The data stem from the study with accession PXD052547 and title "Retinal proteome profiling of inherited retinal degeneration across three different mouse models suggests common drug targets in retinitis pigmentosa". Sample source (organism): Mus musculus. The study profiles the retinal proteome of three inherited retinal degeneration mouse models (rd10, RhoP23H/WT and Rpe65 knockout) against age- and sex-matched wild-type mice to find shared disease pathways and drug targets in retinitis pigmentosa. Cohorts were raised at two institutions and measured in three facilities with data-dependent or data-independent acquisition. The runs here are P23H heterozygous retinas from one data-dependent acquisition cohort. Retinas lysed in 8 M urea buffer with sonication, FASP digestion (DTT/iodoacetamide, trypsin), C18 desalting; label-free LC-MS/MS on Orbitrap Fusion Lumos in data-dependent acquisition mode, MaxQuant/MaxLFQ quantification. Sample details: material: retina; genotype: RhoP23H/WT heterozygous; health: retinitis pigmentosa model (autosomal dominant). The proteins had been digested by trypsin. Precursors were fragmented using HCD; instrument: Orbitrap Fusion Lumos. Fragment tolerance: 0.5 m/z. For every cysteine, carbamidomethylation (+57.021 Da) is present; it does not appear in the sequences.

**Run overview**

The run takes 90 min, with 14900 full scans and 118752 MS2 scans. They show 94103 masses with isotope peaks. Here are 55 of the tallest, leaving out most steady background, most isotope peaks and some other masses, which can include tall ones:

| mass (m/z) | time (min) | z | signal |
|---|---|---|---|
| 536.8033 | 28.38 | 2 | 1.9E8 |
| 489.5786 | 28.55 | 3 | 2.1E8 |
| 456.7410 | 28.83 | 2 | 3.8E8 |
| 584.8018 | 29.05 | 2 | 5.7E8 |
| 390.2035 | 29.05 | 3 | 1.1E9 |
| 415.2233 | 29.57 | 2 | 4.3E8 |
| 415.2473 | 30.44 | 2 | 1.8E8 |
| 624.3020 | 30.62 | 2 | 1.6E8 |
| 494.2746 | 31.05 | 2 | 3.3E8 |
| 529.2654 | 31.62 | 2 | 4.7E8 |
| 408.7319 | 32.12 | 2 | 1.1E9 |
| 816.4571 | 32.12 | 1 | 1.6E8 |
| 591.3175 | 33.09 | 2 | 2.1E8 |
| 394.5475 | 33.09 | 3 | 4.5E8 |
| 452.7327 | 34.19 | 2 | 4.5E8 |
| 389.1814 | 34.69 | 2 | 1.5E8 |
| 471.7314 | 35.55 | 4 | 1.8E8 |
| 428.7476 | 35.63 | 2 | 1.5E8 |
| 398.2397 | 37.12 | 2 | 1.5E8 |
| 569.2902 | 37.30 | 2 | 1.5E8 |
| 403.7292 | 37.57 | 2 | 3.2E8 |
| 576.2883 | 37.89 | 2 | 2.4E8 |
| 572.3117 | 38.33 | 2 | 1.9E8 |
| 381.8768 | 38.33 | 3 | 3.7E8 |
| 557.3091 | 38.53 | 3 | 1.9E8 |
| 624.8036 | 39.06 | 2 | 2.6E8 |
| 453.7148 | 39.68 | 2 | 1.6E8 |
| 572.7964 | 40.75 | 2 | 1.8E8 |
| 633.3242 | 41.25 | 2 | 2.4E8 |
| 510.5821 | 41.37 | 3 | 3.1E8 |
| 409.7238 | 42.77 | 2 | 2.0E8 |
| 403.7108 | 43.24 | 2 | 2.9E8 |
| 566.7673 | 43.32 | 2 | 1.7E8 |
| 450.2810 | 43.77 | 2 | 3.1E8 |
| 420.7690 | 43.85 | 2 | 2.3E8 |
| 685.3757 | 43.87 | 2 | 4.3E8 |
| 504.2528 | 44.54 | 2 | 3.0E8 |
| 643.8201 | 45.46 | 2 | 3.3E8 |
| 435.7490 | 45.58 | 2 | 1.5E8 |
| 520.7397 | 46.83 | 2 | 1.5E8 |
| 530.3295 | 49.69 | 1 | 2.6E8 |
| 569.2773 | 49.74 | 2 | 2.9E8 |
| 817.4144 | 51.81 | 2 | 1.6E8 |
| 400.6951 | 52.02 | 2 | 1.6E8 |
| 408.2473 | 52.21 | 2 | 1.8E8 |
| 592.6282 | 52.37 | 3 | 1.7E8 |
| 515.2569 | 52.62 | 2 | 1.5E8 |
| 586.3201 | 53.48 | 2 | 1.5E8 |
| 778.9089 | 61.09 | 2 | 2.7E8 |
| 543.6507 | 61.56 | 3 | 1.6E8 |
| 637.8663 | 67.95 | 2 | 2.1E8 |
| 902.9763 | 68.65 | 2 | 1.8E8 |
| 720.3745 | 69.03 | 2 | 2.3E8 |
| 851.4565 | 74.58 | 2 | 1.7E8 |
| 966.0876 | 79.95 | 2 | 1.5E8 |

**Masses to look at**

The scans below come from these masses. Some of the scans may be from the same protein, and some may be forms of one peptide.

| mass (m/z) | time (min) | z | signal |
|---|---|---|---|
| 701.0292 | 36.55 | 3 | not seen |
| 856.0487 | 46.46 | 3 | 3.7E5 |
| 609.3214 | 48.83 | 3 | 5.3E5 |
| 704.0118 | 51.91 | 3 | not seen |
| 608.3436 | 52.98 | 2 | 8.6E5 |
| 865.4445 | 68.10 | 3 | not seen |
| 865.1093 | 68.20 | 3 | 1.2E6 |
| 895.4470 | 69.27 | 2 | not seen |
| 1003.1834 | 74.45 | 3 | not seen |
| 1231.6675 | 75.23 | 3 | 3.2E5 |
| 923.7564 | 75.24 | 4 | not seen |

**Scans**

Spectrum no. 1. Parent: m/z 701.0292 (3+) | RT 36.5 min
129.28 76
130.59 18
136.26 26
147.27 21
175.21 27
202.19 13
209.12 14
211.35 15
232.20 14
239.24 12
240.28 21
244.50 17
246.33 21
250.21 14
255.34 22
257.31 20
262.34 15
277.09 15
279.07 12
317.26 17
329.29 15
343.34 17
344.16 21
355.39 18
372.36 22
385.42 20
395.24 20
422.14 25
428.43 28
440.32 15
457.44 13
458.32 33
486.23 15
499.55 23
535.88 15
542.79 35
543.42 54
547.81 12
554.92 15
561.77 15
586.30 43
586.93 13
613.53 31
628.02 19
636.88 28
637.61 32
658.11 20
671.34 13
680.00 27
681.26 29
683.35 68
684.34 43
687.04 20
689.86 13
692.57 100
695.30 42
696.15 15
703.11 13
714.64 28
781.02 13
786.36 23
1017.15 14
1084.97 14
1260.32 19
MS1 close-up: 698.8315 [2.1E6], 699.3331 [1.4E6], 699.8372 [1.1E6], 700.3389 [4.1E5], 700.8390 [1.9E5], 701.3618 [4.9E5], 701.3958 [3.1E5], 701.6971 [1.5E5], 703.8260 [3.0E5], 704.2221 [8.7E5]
Proposed peptides: {"DRIGSALMIETARNPACPK via the M+1 peak": "fair"}
Protein: Calcium-independent phospholipase A2-gamma (Pnpla8, Q8K1N1), if the peptide is right
Fragment matches: 147.27 -> y1 | 385.42 -> b3 | 542.79 -> b15+++ | 786.36 -> y14++

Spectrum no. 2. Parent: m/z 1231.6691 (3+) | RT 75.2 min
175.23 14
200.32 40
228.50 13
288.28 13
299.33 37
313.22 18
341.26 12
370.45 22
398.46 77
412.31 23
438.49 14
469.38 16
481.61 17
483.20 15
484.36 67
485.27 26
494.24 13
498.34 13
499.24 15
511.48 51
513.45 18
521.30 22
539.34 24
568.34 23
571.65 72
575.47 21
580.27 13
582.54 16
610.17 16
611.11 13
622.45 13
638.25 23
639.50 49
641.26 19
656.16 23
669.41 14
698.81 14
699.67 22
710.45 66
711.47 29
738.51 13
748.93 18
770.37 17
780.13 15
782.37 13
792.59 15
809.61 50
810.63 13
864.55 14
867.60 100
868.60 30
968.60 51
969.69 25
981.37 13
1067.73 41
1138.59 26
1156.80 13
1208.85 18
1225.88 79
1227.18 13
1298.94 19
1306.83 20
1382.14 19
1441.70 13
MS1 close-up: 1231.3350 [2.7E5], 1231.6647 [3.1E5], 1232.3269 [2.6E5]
Proposed peptides: {"AQVVLQAVTAVQTANTPLSGTTVSESAVTPAQSPVLR via the M+1 peak": "good"}
Protein: Polypyrimidine tract-binding protein 2 (Ptbp2, Q91Z31)
Fragment matches: 175.23 -> y1 | 200.32 -> b2 | 288.28 -> y2 | 299.33 -> b3 | 370.45 -> y3-NH3 or a4 | 398.46 -> b4 | 484.36 -> y4 | 485.27 -> y4 13C | 511.48 -> b5 | 571.65 -> y5 | 622.45 -> b6-NH3 | 639.50 -> b6 | 699.67 -> y6 | 710.45 -> b7 | 711.47 -> b7 13C | 770.37 -> y7 | 792.59 -> b8-NH3 | 809.61 -> b8 | 810.63 -> b8 13C | 867.60 -> y8 | 868.60 -> y8 13C | 968.60 -> y9 | 969.69 -> y9 13C | 1067.73 -> y10 | 1138.59 -> y11 | 1156.80 -> y23++ | 1208.85 -> b12 | 1225.88 -> y12 | 1306.83 -> y26++ | 1441.70 -> y14

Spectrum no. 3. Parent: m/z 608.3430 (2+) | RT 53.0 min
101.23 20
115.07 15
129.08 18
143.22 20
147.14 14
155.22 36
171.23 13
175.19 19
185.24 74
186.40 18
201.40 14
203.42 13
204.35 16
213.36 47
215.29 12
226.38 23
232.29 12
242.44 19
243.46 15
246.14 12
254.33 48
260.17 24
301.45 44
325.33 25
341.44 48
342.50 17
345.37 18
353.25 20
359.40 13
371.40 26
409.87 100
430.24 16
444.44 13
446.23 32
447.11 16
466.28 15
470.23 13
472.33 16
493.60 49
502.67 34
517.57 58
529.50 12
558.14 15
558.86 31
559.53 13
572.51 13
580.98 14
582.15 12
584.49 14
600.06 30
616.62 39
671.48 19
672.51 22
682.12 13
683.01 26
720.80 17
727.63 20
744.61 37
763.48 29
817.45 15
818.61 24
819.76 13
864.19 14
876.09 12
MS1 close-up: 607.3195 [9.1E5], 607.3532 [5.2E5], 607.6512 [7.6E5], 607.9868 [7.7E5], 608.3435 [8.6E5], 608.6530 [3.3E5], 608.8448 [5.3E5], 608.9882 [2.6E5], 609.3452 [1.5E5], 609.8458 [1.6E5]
Proposed peptides: {"VLQMQVAGELK": "firm"}
Protein: Zfp593 opposite strand (Zfp593os, A0A0U1RNU5)
Fragment matches: 147.14 -> y1 | 185.24 -> a2 | 213.36 -> b2 | 242.44 -> y2-H2O | 260.17 -> y2 | 341.44 -> b3 | 371.40 -> y3-H2O | 444.44 -> a4 | 446.23 -> y4 | 472.33 -> b4 | 502.67 -> y9++ | 517.57 -> y5 | 558.86 -> y10++ | 616.62 -> y6 | 744.61 -> y7

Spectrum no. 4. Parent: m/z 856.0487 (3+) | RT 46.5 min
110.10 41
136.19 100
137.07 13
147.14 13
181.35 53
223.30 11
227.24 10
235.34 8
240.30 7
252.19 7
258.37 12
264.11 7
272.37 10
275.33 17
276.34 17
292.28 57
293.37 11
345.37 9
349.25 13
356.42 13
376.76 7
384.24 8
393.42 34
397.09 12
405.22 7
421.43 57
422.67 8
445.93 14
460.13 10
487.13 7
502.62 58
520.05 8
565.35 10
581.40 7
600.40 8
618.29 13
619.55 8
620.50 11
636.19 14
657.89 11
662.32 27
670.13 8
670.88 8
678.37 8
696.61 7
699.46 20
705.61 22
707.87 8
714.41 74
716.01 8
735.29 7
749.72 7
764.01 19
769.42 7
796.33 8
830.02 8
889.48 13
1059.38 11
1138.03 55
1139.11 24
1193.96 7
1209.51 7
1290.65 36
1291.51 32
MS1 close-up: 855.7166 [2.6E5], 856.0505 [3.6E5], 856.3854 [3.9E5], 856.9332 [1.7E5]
Proposed peptides: {"YQGTDCALMVSAN[Deamidated]QHPATTCSPR": "tentative", "YQGTDCALMVSANQ[Deamidated]HPATTCSPR": "speculative"}
Protein: 5-oxoprolinase (Oplah, Q8K010)
Fragment matches (first sequence): 110.10 -> H immonium | 136.19 -> Y immonium | 264.11 -> a2 | 272.37 -> y2 | 292.28 -> b2 | 349.25 -> b3 | 397.09 -> y7++ | 565.35 -> b5 | 620.50 -> y5 | 705.61 -> y13-H2O++ | 714.41 -> y13++ | 764.01 -> y14++ | 796.33 -> b7 | 889.48 -> y8 | 1059.38 -> y19++ | 1138.03 -> y21++ | 1209.51 -> b11-NH3

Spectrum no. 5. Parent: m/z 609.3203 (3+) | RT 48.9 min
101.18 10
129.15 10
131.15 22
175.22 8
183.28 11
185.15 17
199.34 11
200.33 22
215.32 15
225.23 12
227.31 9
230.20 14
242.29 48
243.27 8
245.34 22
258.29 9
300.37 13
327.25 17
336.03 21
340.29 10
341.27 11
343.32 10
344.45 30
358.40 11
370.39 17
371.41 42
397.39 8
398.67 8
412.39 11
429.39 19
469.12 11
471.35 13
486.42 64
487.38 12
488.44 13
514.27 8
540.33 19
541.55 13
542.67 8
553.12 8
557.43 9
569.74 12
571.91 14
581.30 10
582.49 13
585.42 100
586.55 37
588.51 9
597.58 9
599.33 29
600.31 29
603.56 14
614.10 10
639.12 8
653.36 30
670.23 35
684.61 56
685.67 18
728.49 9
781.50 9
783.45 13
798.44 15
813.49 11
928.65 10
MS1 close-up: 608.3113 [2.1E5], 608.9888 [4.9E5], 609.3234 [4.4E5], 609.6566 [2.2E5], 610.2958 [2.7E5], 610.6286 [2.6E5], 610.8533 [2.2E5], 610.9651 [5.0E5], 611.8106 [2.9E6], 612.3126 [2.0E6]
Proposed peptides: {"EIKDQGAQMEPLLPTR": "good"}
Protein: Sodium-driven chloride bicarbonate exchanger (Slc4a10, Q5DTL9)
Fragment matches: 175.22 -> y1 | 215.32 -> a2 | 225.23 -> b2-H2O | 258.29 -> y2-H2O | 300.37 -> y5++ | 343.32 -> a3 | 371.41 -> b3 | 486.42 -> y4 | 487.38 -> y4 13C | 582.49 -> y5-NH3 | 599.33 -> y5 | 603.56 -> p-H2O+++ | 653.36 -> b6-H2O | 728.49 -> y13++

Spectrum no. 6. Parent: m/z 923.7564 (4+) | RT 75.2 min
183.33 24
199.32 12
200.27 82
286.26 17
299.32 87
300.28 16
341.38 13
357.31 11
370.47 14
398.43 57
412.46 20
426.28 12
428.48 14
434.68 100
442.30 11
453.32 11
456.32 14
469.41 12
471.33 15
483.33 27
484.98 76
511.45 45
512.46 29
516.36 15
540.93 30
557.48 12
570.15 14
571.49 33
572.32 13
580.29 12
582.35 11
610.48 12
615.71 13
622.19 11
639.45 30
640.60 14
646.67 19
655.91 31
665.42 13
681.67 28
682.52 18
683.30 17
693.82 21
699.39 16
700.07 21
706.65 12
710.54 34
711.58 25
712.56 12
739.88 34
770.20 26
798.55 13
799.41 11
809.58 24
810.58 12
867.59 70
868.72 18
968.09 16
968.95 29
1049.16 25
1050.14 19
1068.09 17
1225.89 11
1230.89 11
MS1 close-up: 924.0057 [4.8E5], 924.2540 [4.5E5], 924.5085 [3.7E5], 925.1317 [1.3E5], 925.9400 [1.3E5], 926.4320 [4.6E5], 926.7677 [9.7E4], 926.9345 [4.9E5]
Proposed peptides: {"AQVVLQAVTAVQTANTPLSGTTVSESAVTPAQSPVLR": "good"}
Protein: Polypyrimidine tract-binding protein 2 (Ptbp2, Q91Z31)
Fragment matches: 200.27 -> b2 | 286.26 -> y5++ | 299.32 -> b3 | 398.43 -> b4 | 434.68 -> y8++ | 484.98 -> y9++ | 511.45 -> b5 | 570.15 -> y11++ | 571.49 -> y5 | 572.32 -> y5 13C | 639.45 -> b6 | 640.60 -> b6 13C | 699.39 -> y6 | 710.54 -> b7 | 809.58 -> b8 | 810.58 -> b8 13C | 867.59 -> y8 | 868.72 -> y8 13C | 1049.16 -> y21++ | 1225.89 -> y12

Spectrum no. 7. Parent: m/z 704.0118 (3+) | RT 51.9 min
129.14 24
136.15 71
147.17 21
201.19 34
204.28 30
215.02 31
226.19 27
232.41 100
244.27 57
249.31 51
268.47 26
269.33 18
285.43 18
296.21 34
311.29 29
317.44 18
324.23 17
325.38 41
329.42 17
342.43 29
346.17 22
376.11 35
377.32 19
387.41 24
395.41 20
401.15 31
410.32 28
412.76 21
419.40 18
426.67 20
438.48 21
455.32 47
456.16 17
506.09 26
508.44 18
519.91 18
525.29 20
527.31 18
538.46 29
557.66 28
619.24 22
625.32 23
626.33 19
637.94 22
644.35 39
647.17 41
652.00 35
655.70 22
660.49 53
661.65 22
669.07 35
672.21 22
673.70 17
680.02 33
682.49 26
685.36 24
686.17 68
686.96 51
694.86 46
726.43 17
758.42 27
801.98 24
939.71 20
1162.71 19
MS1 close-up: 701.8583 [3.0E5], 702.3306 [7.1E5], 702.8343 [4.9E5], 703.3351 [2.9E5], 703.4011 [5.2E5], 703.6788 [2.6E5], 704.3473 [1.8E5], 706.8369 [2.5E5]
Proposed peptides: {"ACYLSINPQKDEALETEK via the M+1 peak": "tentative", "ACYLSIN[Deamidated]PQKDEALETEK": "speculative"}
Protein: Beta-centractin (Actr1b, Q8R5C5)
Fragment matches (first sequence): 129.14 -> y1-H2O | 136.15 -> Y immonium | 147.17 -> y1 | 410.32 -> y7++ | 619.24 -> y5 | 644.35 -> y11++ | 680.02 -> y17+++ | 939.71 -> y16++

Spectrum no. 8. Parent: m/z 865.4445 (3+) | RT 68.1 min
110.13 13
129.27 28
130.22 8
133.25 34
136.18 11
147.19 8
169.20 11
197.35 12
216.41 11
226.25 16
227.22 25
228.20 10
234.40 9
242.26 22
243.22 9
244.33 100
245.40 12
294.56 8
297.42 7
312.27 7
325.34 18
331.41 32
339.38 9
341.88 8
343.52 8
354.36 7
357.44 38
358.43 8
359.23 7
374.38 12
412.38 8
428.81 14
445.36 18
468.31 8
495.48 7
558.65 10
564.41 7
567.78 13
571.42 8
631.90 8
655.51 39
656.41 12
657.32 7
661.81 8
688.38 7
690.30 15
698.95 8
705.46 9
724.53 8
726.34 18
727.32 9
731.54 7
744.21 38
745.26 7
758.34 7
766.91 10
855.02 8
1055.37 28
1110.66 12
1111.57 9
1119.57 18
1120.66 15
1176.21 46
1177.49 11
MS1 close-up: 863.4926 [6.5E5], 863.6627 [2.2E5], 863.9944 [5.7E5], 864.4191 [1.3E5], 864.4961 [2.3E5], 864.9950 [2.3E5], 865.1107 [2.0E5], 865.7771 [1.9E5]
Proposed peptides: {"DQLQTFSEEHPVLLTEAPLNPSK via the M+1 peak": "fair", "DQLQ[Deamidated]TFSEEHPVLLTEAPLNPSK": "speculative"}
Protein: Beta-centractin (Actr1b, Q8R5C5)
Fragment matches (first sequence): 110.13 -> H immonium | 129.27 -> y1-H2O | 147.19 -> y1 | 216.41 -> y2-H2O or a2 | 226.25 -> b2-H2O | 227.22 -> b2-NH3 | 234.40 -> y2 | 244.33 -> b2 | 331.41 -> y3 | 339.38 -> b3-H2O | 357.44 -> b3 | 358.43 -> b3 13C | 445.36 -> y4 | 468.31 -> b4-NH3 | 558.65 -> y5 | 655.51 -> y6 | 656.41 -> y6 13C | 690.30 -> y13++ | 705.46 -> a6 | 726.34 -> y7 | 727.32 -> y7 13C | 1055.37 -> y19++ | 1119.57 -> y20++

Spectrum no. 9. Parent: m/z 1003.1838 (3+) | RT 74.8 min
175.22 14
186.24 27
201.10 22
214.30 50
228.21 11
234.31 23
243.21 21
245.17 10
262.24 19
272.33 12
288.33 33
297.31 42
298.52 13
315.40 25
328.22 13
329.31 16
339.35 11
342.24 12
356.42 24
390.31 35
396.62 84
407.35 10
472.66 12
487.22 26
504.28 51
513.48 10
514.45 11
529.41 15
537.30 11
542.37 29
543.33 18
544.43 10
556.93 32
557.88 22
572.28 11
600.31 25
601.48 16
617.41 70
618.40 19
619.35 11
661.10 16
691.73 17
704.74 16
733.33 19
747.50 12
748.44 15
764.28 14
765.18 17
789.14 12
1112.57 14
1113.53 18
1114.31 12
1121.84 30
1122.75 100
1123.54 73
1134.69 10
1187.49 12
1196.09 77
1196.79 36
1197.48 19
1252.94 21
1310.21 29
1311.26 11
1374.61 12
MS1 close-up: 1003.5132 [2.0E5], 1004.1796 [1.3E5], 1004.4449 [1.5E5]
Proposed peptides: {"NFQNIFPPSATLHLSN[Deamidated]IPPSVAEEDLR": "speculative", "NFQNIFPPSATLHLSNIPPSVAEEDLR via the M+1 peak": "speculative"}
Protein: Polypyrimidine tract-binding protein 2 (Ptbp2, Q91Z31), if the peptide is right
Fragment matches (first sequence): 175.22 -> y1 | 234.31 -> a2 | 245.17 -> b2-NH3 | 262.24 -> b2 | 288.33 -> y2 | 390.31 -> b3 | 487.22 -> b4-NH3 | 504.28 -> b4 | 556.93 -> y10++ | 600.31 -> b5-NH3 | 617.41 -> b5 | 618.40 -> b5 13C | 747.50 -> b6-NH3 | 764.28 -> b6 | 1112.57 -> y10 | 1122.75 -> y21++ | 1196.09 -> y22++ | 1252.94 -> y23++

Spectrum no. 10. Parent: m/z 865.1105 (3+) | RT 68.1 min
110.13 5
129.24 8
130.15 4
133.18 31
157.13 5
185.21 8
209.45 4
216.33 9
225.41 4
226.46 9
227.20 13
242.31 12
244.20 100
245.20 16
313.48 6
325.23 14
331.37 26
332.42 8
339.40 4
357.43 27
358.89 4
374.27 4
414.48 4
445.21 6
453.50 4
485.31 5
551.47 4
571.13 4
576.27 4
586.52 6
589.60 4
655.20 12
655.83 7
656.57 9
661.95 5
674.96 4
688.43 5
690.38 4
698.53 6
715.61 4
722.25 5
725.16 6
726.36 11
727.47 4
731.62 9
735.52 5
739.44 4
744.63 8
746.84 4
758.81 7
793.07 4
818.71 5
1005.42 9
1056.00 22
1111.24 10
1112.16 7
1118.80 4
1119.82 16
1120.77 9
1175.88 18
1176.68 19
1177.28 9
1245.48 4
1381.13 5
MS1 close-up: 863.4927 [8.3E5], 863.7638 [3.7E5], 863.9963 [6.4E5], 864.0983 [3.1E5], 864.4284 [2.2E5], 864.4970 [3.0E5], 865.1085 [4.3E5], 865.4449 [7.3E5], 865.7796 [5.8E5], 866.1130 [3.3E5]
Proposed peptides: {"DQLQTFSEEHPVLLTEAPLNPSK": "firm"}
Protein: Beta-centractin (Actr1b, Q8R5C5)
Fragment matches: 110.13 -> H immonium | 129.24 -> y1-H2O | 216.33 -> a2 or y2-H2O | 227.20 -> b2-NH3 | 244.20 -> b2 | 331.37 -> y3 | 339.40 -> b3-H2O | 357.43 -> b3 | 445.21 -> y4 | 485.31 -> b4 | 655.20 -> y6 | 726.36 -> y7 | 727.47 -> y7 13C | 758.81 -> y14++ | 1175.88 -> y21++

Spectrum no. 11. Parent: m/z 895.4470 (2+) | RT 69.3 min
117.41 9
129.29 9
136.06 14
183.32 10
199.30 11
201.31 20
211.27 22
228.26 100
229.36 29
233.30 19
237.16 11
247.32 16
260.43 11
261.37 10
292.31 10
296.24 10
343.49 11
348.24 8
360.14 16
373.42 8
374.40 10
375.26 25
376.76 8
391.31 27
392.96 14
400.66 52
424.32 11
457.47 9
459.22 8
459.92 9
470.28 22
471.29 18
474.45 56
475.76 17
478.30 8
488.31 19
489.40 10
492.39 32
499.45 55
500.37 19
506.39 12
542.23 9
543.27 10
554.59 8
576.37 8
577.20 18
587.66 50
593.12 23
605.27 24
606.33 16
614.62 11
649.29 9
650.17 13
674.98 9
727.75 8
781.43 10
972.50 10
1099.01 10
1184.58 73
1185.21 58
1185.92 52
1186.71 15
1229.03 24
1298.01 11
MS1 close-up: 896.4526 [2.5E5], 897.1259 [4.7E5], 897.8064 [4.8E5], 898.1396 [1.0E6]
Proposed peptides: {"VQYTLPDGSTLDVGPAR via the M+1 peak": "good"}
Protein: Beta-centractin (Actr1b, Q8R5C5)
Fragment matches: 136.06 -> Y immonium | 211.27 -> b2-NH3 | 228.26 -> b2 | 391.31 -> b3 | 474.45 -> b4-H2O | 492.39 -> b4 | 499.45 -> y5 | 500.37 -> y5 13C | 593.12 -> y12++ | 972.50 -> y10 | 1184.58 -> y12

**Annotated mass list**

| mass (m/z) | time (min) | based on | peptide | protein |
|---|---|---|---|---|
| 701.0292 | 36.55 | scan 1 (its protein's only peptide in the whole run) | DRIGSALMIETARNPACPK via the M+1 peak (uncertain) | Pnpla8, if the peptide is right (rests on one peptide) |
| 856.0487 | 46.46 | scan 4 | YQGTDCALMVSAN[Deamidated]QHPATTCSPR (site uncertain) | Oplah |
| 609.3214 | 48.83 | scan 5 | EIKDQGAQMEPLLPTR | Slc4a10 |
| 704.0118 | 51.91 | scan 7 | ACYLSINPQKDEALETEK via the M+1 peak (uncertain) | Actr1b |
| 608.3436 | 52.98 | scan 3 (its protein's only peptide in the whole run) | VLQMQVAGELK | Zfp593os (rests on one peptide) |
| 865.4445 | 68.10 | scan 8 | DQLQTFSEEHPVLLTEAPLNPSK via the M+1 peak (uncertain) | Actr1b |
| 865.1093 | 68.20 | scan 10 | DQLQTFSEEHPVLLTEAPLNPSK | Actr1b |
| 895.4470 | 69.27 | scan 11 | VQYTLPDGSTLDVGPAR via the M+1 peak | Actr1b |
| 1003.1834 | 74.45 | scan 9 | NFQNIFPPSATLHLSN[Deamidated]IPPSVAEEDLR (only a guess) | Ptbp2, if the peptide is right |
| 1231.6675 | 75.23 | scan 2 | AQVVLQAVTAVQTANTPLSGTTVSESAVTPAQSPVLR via the M+1 peak | Ptbp2 |
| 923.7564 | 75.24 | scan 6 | AQVVLQAVTAVQTANTPLSGTTVSESAVTPAQSPVLR | Ptbp2 |

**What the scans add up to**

- Scans 7, 8, 10 and 11: 3 peptides of Beta-centractin (Actr1b, Q8R5C5). These scans cover residues 97-119 and 221-255 of its 376 residues.